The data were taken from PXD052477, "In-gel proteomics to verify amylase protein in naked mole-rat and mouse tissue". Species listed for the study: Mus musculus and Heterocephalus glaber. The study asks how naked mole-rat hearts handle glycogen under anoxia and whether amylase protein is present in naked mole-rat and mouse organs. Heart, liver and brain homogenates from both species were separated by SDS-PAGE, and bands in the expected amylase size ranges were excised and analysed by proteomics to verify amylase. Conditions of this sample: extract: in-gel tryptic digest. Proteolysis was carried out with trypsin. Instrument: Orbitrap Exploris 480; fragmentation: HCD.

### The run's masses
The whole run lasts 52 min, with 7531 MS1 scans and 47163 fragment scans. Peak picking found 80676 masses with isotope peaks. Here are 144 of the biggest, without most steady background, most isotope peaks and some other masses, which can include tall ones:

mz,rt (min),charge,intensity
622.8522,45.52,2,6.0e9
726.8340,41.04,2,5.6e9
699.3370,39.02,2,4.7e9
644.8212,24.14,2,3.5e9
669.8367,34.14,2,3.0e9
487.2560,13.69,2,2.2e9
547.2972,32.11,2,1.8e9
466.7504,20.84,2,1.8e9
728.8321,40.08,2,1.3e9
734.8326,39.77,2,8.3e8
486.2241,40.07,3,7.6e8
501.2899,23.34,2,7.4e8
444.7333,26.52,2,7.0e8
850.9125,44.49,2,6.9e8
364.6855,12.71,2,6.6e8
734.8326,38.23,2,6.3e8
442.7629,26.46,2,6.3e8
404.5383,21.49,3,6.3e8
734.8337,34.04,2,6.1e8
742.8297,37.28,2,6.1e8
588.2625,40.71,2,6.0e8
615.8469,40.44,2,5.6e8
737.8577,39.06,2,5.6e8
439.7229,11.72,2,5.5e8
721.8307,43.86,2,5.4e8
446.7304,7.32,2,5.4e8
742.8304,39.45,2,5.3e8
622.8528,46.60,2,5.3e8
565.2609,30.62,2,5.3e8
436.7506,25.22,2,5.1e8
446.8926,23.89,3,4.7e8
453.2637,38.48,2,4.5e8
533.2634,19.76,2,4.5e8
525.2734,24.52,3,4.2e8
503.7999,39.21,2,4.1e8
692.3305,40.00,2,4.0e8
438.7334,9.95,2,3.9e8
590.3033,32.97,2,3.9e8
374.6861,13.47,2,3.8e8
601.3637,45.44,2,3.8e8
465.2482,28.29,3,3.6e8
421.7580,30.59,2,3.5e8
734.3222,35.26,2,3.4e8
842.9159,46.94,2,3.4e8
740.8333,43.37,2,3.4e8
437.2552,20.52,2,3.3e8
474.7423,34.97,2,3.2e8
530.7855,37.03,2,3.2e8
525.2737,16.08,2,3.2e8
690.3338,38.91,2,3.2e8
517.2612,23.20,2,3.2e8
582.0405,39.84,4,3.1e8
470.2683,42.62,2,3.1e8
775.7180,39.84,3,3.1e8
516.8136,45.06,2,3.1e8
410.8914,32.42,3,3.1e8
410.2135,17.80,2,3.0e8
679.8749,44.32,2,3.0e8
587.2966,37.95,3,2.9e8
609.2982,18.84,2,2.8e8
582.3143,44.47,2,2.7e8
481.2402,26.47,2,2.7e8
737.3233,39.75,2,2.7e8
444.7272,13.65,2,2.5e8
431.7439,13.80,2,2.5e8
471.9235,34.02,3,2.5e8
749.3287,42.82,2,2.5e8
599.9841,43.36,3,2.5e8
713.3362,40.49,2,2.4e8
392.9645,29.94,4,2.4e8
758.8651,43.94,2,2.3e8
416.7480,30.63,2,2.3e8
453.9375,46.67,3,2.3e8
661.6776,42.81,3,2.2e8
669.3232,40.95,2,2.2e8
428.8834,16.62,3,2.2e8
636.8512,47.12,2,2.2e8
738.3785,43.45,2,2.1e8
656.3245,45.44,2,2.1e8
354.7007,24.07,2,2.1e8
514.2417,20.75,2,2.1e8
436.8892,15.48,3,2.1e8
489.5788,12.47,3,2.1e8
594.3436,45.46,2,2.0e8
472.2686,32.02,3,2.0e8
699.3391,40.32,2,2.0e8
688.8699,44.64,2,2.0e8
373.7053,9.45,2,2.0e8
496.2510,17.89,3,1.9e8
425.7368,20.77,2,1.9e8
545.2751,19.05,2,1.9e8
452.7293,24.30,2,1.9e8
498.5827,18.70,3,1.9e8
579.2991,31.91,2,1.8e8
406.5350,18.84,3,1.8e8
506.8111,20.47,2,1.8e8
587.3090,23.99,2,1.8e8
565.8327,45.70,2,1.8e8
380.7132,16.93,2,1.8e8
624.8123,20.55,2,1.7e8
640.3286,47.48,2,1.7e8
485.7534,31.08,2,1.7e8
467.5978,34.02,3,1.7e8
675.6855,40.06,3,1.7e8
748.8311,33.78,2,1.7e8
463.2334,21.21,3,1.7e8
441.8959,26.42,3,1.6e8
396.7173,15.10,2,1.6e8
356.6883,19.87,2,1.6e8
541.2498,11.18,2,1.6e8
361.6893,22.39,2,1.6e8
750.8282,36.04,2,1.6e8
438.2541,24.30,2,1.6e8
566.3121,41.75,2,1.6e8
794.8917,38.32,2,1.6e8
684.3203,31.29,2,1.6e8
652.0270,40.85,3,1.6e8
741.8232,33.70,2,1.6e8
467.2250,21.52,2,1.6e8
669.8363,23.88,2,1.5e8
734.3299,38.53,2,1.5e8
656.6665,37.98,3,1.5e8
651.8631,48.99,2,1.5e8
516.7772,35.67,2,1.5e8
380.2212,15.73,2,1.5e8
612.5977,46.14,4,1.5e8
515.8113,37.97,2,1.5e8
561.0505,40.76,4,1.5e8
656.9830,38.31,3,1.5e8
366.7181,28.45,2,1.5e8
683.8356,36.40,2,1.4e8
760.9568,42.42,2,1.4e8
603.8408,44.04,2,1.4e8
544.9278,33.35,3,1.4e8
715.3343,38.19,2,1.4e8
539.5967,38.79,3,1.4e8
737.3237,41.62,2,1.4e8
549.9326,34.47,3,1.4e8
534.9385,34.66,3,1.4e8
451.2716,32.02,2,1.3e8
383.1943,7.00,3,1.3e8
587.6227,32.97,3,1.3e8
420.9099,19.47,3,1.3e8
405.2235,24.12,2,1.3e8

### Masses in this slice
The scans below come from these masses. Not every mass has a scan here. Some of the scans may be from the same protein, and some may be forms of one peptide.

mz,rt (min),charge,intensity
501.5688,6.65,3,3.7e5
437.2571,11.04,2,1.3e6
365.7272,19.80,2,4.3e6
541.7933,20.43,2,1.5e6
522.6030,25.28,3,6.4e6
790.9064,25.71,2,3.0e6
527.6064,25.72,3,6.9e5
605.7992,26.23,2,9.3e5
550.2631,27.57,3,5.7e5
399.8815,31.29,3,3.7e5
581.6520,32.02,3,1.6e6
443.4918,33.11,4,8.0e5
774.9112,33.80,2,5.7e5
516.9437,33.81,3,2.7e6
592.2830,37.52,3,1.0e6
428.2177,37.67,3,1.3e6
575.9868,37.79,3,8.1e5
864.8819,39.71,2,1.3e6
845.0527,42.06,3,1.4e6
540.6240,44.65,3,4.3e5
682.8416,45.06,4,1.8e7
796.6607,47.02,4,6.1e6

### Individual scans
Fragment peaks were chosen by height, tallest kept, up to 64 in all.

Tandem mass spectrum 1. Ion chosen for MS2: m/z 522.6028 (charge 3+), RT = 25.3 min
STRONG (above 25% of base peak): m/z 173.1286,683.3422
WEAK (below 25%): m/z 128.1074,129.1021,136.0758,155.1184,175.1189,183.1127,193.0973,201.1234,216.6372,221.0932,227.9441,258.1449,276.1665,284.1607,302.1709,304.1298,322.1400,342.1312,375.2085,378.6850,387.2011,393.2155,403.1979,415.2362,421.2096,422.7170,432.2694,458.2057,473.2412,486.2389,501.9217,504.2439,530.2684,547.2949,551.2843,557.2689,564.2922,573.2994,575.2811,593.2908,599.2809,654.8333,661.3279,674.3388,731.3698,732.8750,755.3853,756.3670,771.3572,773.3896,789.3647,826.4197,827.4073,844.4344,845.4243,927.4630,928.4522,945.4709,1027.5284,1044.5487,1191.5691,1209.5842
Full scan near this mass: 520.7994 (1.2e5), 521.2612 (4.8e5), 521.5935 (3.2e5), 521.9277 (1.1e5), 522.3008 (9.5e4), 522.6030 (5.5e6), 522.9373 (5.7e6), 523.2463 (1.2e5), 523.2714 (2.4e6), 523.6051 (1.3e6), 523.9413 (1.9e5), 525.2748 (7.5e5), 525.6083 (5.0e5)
Ranked matches:
- TVGYTVTAPEDTRR (99%)
Assignments:
- y12²⁺, 683.34
- a2, 173.13
- y10²⁺, 573.30
- b2, 201.12
- y8²⁺, 473.24
- y6, 773.39
- y3, 432.27
- internal GYT, 322.14
- y8-NH3, 928.45
- y11²⁺, 654.83
- y6-NH3, 756.37
- y8, 945.47
- y12-H2O²⁺, 674.34
- y6²⁺, 387.20
- internal GY-CO, 193.10
- y1, 175.12
- y7²⁺, 422.72
- imm(Y), 136.08
- internal GYT-H2O, 304.13
- b3, 258.14
- internal GY, 221.09
- y7-NH3, 827.41
- y6-H2O, 755.39
- y7, 844.43
- y8-H2O, 927.46
- y13²⁺, 732.88
- y4, 547.29
- b4-H2O, 403.20
- y6-NH3²⁺, 378.69
- y10-H2O²⁺, 564.29
- internal PED, 342.13
- b4, 421.21
- y3²⁺, 216.64
- a4, 393.22
- y7-H2O, 826.42
- internal PEDTR, 599.28
- internal TVT, 302.17
- internal TVT-H2O, 284.16
- b2-H2O, 183.11
- b5-H2O, 504.24
- y9, 1044.55
- y4-NH3, 530.27

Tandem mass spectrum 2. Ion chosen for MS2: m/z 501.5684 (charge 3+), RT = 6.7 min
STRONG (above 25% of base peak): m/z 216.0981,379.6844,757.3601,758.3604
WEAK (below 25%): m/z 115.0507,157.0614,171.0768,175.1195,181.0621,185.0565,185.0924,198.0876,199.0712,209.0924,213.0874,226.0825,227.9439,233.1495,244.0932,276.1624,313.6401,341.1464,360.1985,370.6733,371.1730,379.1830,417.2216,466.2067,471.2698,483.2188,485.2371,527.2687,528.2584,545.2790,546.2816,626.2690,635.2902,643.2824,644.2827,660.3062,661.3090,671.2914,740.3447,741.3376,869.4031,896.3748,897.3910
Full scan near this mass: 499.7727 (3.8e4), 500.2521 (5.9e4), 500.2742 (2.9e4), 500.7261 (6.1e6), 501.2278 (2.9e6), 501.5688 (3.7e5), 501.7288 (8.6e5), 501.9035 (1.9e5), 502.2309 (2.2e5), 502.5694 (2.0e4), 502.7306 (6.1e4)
Ranked matches: not identified
Some peaks fit a peptide that may have been co-isolated: NEPDQGGQR, charge 2, m/z 500.73; its peaks: y1 175.12, b2 244.09, b3 341.15, y3 360.20, y4 417.22, y5 545.28, y6 660.31, y7 757.36

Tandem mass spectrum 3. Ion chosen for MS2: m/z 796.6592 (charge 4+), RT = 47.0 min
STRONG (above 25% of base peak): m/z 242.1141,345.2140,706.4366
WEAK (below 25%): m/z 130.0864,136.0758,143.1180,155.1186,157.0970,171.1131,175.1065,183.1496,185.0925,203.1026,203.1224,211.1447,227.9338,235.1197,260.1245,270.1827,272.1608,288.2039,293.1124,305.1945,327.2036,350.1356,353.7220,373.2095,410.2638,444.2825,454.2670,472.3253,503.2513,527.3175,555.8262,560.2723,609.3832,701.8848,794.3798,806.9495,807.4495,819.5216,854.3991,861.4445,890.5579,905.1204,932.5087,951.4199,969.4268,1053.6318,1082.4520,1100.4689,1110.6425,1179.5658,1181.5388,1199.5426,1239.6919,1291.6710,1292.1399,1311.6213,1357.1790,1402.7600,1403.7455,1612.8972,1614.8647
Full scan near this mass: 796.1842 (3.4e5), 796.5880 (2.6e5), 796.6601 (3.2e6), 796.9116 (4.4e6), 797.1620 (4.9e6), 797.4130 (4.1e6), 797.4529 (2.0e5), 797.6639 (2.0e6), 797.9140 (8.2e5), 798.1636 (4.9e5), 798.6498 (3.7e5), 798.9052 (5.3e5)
Ranked matches:
- TTGIVMDSGDGVTHTVPIYEGYALPHAILR (90%)
Assignments:
- y6, 706.44
- b3-H2O, 242.11
- y6-NH3²⁺, 345.21
- y8, 890.56
- imm(Y), 136.08
- y10, 1110.64
- b3, 260.12
- y6²⁺, 353.72
- y7, 819.52
- b4, 373.21
- a2, 175.11
- b2, 203.10
- y14²⁺ M+1, 807.45
- internal GI-CO, 143.12
- y11, 1239.69
- y12, 1402.76
- b2-H2O, 185.09
- y14, 1612.90
- y5, 609.38
- internal GIV, 270.18
- internal PI-CO, 183.15
- internal YEG, 350.14
- y14²⁺, 806.95
- y5²⁺, 305.19
- y9, 1053.63
- internal GI, 171.11
- internal PI, 211.14
- y4, 472.33
- internal GV, 157.10
- internal PIYE, 503.25
- b5-H2O, 454.27
- internal PIYEG, 560.27
- y2, 288.20
- y12²⁺, 701.88
- internal YE, 293.11
- internal TGI, 272.16
- internal PH, 235.12
- y10²⁺, 555.83
- y9²⁺, 527.32
- y7²⁺, 410.26

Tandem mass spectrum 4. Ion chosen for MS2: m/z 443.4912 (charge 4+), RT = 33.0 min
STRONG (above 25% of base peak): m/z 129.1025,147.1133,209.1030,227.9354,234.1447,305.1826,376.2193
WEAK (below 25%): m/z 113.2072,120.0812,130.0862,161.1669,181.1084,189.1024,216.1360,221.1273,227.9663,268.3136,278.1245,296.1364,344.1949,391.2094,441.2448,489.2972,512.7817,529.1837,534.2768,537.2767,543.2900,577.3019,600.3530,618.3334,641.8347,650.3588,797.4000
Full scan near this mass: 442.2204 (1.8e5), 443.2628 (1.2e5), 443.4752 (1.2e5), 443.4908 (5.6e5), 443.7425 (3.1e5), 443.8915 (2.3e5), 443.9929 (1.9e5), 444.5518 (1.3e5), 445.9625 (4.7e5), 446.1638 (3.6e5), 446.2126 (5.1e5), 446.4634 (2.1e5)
Ranked matches:
- AHSIQIM(ox)KVEEIAASK (99%)
Assignments:
- y4, 376.22
- y1-H2O, 129.10
- y2, 234.14
- b2, 209.10
- y3, 305.18
- y1, 147.11
- b4-H2O, 391.21
- b5, 537.28
- b7, 797.40
- b3, 296.14
- b9²⁺, 512.78
- a2, 181.11
- b6, 650.36
- y1-NH3, 130.09
- y5, 489.30
- b10²⁺, 577.30
- y6, 618.33
- b3-H2O, 278.12
- y2-H2O, 216.14
- b11²⁺, 641.83

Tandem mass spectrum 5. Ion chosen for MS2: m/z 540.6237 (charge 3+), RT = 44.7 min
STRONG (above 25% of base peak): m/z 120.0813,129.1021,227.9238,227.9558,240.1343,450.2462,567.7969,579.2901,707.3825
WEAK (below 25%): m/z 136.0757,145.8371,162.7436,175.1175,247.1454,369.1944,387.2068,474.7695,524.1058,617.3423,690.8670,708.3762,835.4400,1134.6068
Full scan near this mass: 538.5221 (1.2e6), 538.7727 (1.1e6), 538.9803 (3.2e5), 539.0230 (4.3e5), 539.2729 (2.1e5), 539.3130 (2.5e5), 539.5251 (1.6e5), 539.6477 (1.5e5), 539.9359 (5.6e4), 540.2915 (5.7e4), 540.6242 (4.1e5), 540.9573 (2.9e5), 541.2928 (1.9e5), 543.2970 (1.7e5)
Ranked matches:
- (pyro)-QKFVADLQKEFAGR (99%)
Assignments:
- y5, 579.29
- y6, 707.38
- imm(F), 120.08
- b2, 240.13
- y10²⁺, 567.80
- y4, 450.25
- b3, 387.21
- y11²⁺, 617.34
- y12²⁺, 690.87
- y7, 835.44
- y8²⁺, 474.77
- y10, 1134.61
- internal FV, 247.15
- y1, 175.12
- b3-H2O, 369.19

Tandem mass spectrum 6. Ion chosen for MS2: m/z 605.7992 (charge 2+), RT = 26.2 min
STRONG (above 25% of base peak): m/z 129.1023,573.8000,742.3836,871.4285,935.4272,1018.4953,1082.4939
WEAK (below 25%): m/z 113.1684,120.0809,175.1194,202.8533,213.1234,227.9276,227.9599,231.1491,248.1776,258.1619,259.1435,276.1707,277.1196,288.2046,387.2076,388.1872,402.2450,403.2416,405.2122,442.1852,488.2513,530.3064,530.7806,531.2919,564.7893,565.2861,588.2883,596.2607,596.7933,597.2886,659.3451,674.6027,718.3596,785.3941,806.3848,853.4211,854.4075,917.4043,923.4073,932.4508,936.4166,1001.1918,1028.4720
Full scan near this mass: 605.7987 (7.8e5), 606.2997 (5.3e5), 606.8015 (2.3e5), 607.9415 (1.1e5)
Ranked matches: none found

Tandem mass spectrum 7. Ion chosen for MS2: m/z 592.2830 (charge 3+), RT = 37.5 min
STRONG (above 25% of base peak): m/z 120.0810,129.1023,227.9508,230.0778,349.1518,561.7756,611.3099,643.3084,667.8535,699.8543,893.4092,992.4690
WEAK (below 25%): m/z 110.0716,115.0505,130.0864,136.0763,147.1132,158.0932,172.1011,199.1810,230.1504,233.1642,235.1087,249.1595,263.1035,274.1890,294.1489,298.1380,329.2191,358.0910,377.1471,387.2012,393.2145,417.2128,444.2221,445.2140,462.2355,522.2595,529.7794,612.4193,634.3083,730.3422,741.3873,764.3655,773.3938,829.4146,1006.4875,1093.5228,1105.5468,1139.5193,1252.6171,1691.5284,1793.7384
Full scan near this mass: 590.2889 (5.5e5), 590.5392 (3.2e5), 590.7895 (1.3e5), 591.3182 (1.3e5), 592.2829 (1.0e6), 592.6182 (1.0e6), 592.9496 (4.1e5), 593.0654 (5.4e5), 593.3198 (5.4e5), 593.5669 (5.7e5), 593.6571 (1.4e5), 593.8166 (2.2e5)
Ranked matches:
- GGDFLYSDREIEVM(ox)K (99%)
Assignments:
- y10-CH4SO²⁺, 611.31
- y10²⁺, 643.31
- imm(F), 120.08
- b3, 230.08
- y11²⁺, 699.85
- y11-CH4SO²⁺, 667.85
- y1-H2O, 129.10
- a4, 349.15
- y9²⁺, 561.78
- b2, 115.05
- y12-CH4SO²⁺, 741.39
- imm(Y), 136.08
- internal DF-CO, 235.11
- y1, 147.11
- y2, 294.15
- y9-CH4SO²⁺, 529.78
- b4, 377.15
- y1-NH3, 130.09
- y3, 393.21
- y2-CH4SO, 230.15
- internal DF, 263.10
- y12²⁺, 773.39
- y3-CH4SO, 329.22
- y4, 522.26
- y10-H2O²⁺, 634.31

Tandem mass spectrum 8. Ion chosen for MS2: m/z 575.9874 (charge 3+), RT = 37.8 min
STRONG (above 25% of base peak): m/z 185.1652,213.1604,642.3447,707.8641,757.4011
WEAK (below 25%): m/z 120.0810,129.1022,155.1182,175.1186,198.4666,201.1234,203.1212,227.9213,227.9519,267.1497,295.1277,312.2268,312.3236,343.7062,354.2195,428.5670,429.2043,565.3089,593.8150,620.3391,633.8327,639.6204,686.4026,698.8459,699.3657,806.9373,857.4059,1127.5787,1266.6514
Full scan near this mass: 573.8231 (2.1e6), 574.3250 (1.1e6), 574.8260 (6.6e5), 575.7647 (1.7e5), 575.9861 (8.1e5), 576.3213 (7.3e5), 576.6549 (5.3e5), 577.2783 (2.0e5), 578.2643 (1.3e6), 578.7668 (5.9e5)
Ranked matches:
- IVVMPGGGITDRNLQR (99%)
Assignments:
- y12²⁺, 642.34
- y14²⁺, 757.40
- y13²⁺, 707.86
- b2, 213.16
- a2, 185.17
- y12-NH3²⁺, 633.83
- b3, 312.23
- y15²⁺, 806.94
- y5, 686.40
- y11²⁺, 593.82
- y5²⁺, 343.71
- y1, 175.12
- y13-H2O²⁺, 698.85
- y10²⁺, 565.31
- y12-NH3, 1266.65

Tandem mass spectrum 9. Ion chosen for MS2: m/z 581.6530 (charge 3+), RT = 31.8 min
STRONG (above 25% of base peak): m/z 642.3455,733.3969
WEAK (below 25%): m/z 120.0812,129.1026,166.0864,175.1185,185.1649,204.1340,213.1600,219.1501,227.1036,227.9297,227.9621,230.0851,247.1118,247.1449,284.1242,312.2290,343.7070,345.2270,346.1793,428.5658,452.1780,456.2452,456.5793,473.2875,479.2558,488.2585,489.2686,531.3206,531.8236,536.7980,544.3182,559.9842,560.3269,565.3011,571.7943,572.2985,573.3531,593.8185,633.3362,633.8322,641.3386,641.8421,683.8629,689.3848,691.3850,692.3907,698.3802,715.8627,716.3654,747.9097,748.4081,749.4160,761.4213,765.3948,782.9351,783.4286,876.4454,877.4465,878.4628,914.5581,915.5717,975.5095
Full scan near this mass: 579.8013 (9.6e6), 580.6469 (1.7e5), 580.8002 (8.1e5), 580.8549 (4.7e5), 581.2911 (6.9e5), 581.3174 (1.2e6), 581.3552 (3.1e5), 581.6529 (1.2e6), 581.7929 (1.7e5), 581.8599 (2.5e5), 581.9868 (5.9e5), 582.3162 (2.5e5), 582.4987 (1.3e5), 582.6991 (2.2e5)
Ranked matches:
- IVVM(ox)PGGGITDRNLQR selected as M+1 (99%)
Assignments:
- y12²⁺, 642.35
- y14-CH4SO²⁺, 733.40
- a2, 185.16
- b2, 213.16
- y13-CH4SO²⁺, 683.86
- y14²⁺, 765.39
- y13²⁺ M+1, 716.37
- y13²⁺, 715.86
- y1, 175.12
- y12-NH3²⁺, 633.83
- precursor-CH4SO³⁺, 559.98
- b3, 312.23
- y11²⁺, 593.82
- y6-H2O, 783.43
- y5²⁺, 343.71
- y9²⁺, 536.80
- y12-H2O²⁺, 633.34
- internal VVM(ox), 346.18

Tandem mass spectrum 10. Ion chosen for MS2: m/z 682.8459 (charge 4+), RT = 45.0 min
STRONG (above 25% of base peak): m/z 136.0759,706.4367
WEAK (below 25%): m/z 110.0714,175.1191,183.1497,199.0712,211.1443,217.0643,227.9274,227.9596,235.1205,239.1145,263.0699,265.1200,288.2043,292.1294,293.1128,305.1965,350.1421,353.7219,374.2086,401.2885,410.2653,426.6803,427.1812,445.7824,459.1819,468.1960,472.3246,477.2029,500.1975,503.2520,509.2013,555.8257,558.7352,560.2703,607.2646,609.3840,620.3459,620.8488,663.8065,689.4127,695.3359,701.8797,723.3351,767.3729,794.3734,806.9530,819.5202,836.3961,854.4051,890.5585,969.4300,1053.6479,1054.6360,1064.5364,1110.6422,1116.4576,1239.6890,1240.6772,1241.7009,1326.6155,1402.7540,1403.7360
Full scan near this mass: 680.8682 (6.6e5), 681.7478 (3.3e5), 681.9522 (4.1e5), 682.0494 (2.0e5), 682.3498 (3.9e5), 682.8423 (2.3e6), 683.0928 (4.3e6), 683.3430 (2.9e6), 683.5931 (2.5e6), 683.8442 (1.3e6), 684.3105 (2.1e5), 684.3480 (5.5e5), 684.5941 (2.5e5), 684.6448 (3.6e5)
Relative to scan 3, the neutral mass is about 455.25 Da lighter. The peaks in common include scan 3's y7²⁺, y8, y10, y10²⁺, y11, y12, y12²⁺ and y14²⁺.
Ranked matches:
- M(ox)DSGDGVTHTVPIYEGYALPHAILR (90%)
Assignments:
- y6, 706.44
- imm(Y), 136.08
- y6²⁺, 353.72
- y8, 890.56
- b2, 263.07
- internal PI-CO, 183.15
- y10, 1110.64
- y7, 819.52
- y4, 472.32
- y14²⁺, 806.95
- internal PI, 211.14
- y11, 1239.69
- y5, 609.38
- imm(H), 110.07
- y12, 1402.75
- b11, 1116.46
- b2-CH4SO, 199.07
- y12²⁺, 701.88
- y5²⁺, 305.20
- internal PIY, 374.21
- b10-H2O²⁺, 500.20
- internal PIYEG, 560.27
- internal YE, 293.11
- internal PIYE, 503.25
- internal PH, 235.12
- b10²⁺, 509.20
- y1, 175.12
- y10²⁺, 555.83
- b13²⁺, 663.81
- internal GYA, 292.13
- internal YE-CO, 265.12
- b12²⁺, 607.26
- y3, 401.29
- internal PIYEGY, 723.34
- internal TH, 239.11
- y2, 288.20
- y11²⁺ M+1, 620.85
- y6-NH3, 689.41
- y7²⁺, 410.27
- b11²⁺, 558.74
- y8²⁺, 445.78
- y11²⁺, 620.35

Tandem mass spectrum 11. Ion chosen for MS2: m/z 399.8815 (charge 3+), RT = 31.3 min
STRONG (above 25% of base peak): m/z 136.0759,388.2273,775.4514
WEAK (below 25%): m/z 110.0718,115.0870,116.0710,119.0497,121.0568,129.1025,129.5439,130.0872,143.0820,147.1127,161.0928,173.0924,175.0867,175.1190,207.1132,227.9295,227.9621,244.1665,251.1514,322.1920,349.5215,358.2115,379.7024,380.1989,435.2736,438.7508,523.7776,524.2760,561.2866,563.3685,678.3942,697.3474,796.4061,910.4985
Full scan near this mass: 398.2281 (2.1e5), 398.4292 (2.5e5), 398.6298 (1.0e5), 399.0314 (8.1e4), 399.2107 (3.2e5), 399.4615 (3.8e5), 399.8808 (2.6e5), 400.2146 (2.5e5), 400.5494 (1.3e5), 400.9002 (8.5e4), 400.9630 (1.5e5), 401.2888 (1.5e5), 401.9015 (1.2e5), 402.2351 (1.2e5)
Ranked matches:
- AYSTPDKIFR (99%)
Assignments:
- imm(Y), 136.08
- y6²⁺, 388.23
- y6, 775.45
- a2, 207.11
- y4, 563.37
- y5, 678.39
- y3, 435.27
- y1, 175.12
- y2, 322.19
- y7²⁺, 438.75

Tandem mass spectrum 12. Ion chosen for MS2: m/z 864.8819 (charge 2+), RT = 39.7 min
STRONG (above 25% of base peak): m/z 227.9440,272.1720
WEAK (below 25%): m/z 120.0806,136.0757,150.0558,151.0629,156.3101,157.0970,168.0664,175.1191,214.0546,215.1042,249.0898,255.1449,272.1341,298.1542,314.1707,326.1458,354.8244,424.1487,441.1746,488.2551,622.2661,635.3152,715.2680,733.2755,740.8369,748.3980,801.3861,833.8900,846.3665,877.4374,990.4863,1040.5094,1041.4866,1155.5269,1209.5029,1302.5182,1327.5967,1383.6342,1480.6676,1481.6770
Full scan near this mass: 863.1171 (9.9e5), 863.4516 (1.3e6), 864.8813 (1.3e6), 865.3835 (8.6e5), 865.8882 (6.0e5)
Ranked matches:
- TM(ox)PGGNDYEIFTDPR (99%)
Assignments:
- y2, 272.17
- y13 M+1, 1481.68
- y13, 1480.67
- b2, 249.09
- internal PGGND, 441.17
- y13²⁺, 740.84
- y8, 1040.51
- y5, 635.32
- y1, 175.12
- y7, 877.44
- internal PGGN, 326.15
- y6, 748.40
- imm(Y), 136.08
- y2-NH3, 255.14
- y9, 1155.53
- y12, 1383.63
- imm(F), 120.08

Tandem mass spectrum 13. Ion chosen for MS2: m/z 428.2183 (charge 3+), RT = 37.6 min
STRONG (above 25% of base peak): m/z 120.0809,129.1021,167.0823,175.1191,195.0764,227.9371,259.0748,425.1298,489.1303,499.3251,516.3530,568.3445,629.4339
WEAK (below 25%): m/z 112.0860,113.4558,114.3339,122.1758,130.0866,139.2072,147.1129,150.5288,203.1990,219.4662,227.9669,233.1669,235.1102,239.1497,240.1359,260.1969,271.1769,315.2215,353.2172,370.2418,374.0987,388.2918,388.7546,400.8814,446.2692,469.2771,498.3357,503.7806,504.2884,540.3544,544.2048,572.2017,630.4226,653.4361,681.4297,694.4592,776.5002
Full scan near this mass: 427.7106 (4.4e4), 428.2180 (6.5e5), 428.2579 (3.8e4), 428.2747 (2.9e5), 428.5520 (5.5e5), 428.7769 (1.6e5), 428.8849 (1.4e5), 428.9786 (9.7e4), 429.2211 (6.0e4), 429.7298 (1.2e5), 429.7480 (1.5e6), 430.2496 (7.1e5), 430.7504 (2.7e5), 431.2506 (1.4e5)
Ranked matches:
- EM(ox)DDFLQKLK (99%)
Assignments:
- imm(F), 120.08
- y4, 516.35
- y1-H2O, 129.10
- y4-NH3, 499.33
- b2-H2O, 259.07
- y5, 629.43
- b4-H2O, 489.13
- y1, 147.11
- y3, 388.29
- y8²⁺, 503.78
- b3-H2O, 374.10
- y2, 260.20
- y6, 776.50
- y1-NH3, 130.09
- y6²⁺, 388.75
- y7²⁺, 446.27
- internal LQK, 370.24
- y5²⁺, 315.22

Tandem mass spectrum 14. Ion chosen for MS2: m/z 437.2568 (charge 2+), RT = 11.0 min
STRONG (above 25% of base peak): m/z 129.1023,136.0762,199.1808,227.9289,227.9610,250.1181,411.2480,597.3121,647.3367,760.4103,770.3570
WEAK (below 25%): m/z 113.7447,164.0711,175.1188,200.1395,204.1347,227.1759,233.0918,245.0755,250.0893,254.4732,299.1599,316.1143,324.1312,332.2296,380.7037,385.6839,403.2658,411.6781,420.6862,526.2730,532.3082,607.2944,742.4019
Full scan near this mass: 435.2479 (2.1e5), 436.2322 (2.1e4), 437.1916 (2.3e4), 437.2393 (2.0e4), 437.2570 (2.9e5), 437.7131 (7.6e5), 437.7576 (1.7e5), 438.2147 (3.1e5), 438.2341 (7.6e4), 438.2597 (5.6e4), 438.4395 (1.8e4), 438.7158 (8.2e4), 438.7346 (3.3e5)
Ranked matches:
- LIDEAKGK (98%)
Assignments:
- y6, 647.34
- a2, 199.18
- y1-H2O, 129.10
- y4, 403.27
- y5, 532.31
- y2, 204.13
- y3, 332.23
- b2, 227.18
- internal DEA, 316.11

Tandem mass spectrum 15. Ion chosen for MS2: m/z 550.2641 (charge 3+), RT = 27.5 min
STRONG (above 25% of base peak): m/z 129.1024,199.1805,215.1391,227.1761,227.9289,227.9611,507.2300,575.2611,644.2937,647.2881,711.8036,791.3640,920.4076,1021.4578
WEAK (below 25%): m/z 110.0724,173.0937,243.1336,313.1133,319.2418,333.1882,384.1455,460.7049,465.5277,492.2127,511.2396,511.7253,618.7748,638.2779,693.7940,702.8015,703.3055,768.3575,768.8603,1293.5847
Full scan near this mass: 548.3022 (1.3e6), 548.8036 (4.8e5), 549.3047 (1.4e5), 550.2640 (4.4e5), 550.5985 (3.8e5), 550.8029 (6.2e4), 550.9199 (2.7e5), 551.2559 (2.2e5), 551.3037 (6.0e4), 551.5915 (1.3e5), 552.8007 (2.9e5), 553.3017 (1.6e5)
Ranked matches:
- ILEGSGATEFHC(pam)SAR (90%)
Assignments:
- a2, 199.18
- y8, 1021.46
- y4, 507.23
- y6, 791.36
- y5, 644.29
- y12²⁺, 647.29
- y7, 920.41
- y13²⁺, 711.80
- b2, 227.18
- internal LE-CO, 215.14
- y10²⁺, 575.26
- y12, 1293.58
- y11²⁺, 618.77
- y13-NH3²⁺, 703.31
- y3, 333.19
- y14²⁺ M+1, 768.86
- y14²⁺, 768.36
- imm(H), 110.07
- y7²⁺, 460.70
- y12-H2O²⁺, 638.28
- y8²⁺, 511.24
- internal LE, 243.13
- y13-H2O²⁺, 702.80
- internal AT, 173.09

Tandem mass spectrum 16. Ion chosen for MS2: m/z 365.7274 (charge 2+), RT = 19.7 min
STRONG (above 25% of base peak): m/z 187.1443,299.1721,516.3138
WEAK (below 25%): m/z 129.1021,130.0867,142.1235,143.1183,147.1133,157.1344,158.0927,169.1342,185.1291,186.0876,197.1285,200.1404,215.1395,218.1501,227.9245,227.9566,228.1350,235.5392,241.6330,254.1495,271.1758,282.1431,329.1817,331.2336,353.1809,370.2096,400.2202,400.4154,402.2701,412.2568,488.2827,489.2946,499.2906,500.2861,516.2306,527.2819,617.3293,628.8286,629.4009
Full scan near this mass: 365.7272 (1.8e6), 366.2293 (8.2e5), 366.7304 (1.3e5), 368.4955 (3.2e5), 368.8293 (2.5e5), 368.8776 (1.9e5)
Ranked matches:
- TLNAIAK (99%)
Assignments:
- a2, 187.14
- y5, 516.31
- internal LNA, 299.17
- y2, 218.15
- internal NA, 186.09
- b2, 215.14
- y6, 629.40
- y3, 331.23
- y5-NH3, 499.29
- y4, 402.27
- y1, 147.11
- y1-H2O, 129.10
- internal NAIA, 370.21
- internal NA-CO, 158.09
- y1-NH3, 130.09
- internal LN, 228.14
- y2-H2O, 200.14
- b2-H2O, 197.13
- b3, 329.18
- internal LNAI, 412.26
- internal AI, 185.13
- internal AI-CO, 157.13
- b4, 400.22

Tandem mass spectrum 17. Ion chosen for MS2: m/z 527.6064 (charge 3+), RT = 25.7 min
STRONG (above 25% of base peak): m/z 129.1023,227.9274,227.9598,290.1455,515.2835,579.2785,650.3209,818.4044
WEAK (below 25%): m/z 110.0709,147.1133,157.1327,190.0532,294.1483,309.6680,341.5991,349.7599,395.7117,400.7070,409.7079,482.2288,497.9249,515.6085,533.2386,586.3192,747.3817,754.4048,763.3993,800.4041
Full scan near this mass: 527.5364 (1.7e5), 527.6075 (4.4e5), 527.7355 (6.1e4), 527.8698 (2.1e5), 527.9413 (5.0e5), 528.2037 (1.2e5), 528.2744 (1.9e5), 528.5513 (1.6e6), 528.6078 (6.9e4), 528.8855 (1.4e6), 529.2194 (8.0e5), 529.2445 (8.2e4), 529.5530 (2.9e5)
Ranked matches:
- M(ox)QKEITALAPSTM(ox)K (99%)
Assignments:
- y5, 579.28
- b7, 818.40
- y5-CH4SO, 515.28
- y1-H2O, 129.10
- y5²⁺, 290.15
- y6, 650.32
- y6-CH4SO, 586.32
- b7²⁺, 409.71
- y7, 763.40
- b6, 747.38
- b7-H2O, 800.40
- b7-CH4SO, 754.40
- y4, 482.23
- b4, 533.24
- y1, 147.11
- b7-H2O²⁺, 400.71
- y2, 294.15

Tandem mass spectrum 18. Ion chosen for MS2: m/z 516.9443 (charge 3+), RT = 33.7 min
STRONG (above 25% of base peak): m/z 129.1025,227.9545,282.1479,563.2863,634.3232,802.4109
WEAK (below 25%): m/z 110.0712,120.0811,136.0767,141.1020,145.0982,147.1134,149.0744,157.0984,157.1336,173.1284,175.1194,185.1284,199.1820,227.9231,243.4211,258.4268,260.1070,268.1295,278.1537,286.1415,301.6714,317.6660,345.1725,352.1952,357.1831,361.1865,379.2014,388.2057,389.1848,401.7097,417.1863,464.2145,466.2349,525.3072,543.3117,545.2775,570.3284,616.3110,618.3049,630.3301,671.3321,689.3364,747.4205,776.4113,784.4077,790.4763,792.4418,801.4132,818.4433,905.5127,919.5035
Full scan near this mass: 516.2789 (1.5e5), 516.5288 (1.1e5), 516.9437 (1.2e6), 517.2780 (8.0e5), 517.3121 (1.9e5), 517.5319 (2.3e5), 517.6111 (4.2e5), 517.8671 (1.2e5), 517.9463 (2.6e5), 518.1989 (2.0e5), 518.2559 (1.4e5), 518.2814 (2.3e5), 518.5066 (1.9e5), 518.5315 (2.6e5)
Ranked matches:
- MQKEITALAPSTMK (99%)
Assignments:
- y5, 563.29
- y6, 634.32
- y5²⁺, 282.15
- b7, 802.41
- y1-H2O, 129.10
- y4, 466.23
- y1, 147.11
- y3, 379.20
- internal AL, 185.13
- b2, 260.11
- y2, 278.15
- internal PST-H2O, 268.13
- y8-NH3, 801.41
- y8, 818.44
- b7-H2O, 784.41
- y5-H2O, 545.28
- internal AL-CO, 157.13
- y9, 919.50
- b7²⁺, 401.71
- internal PST, 286.14
- y6-H2O, 616.31
- b5, 630.33
- y6²⁺, 317.67
- b6-H2O²⁺, 357.18
- y3-H2O, 361.19
- b3, 388.21

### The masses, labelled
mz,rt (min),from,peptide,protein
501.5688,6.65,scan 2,unassigned,-
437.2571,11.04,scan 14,LIDEAKGK,CUTC
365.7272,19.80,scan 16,TLNAIAK,CUTC
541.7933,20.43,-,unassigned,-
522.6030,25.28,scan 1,TVGYTVTAPEDTRR,PMM2
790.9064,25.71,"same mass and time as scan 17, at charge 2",M(ox)QKEITALAPSTM(ox)K,Actg1 (or a close relative)
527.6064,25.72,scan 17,M(ox)QKEITALAPSTM(ox)K,Actg1 (or a close relative)
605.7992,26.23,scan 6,unassigned,-
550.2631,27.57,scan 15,ILEGSGATEFHC(pam)SAR,CUTC
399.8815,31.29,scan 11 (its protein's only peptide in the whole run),AYSTPDKIFR,Micu1 (rests on one peptide)
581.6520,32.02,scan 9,IVVM(ox)PGGGITDRNLQR selected as M+1,CUTC
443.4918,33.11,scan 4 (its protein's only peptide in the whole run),AHSIQIM(ox)KVEEIAASK,RPL18A (rests on one peptide)
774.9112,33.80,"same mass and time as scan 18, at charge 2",MQKEITALAPSTMK,Actg1 (or a close relative)
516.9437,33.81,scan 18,MQKEITALAPSTMK,Actg1 (or a close relative)
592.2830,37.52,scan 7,GGDFLYSDREIEVM(ox)K,CUTC
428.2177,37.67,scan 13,EM(ox)DDFLQKLK,PMM2
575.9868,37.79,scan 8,IVVMPGGGITDRNLQR,CUTC
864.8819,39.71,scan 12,TM(ox)PGGNDYEIFTDPR,PMM2
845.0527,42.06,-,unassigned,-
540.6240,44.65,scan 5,(pyro)-QKFVADLQKEFAGR,PMM2
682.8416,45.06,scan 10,M(ox)DSGDGVTHTVPIYEGYALPHAILR,Actg1 (or a close relative)
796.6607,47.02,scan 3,TTGIVMDSGDGVTHTVPIYEGYALPHAILR,Actg1 (or a close relative)

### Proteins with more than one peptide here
- Scans 1, 5, 12 and 13: 4 peptides of Phosphomannomutase (PMM2, G5BSC8, Heterocephalus glaber). These scans cover residues 27-36, 155-168 and 211-239 of its 246 residues.
- Scans 3, 10, 17 and 18: 3 peptides of Actin, cytoplasmic 2 (Actg1, P63260, Mus musculus). These scans cover residues 148-177 and 313-326 of its 375 residues. Each could also come from a close relative.
- Scans 7, 8, 9, 14, 15 and 16: 5 peptides of Copper homeostasis protein cutC homolog (CUTC, G5AYP0, Heterocephalus glaber). These scans cover residues 86-100, 188-226 and 263-269 of its 273 residues.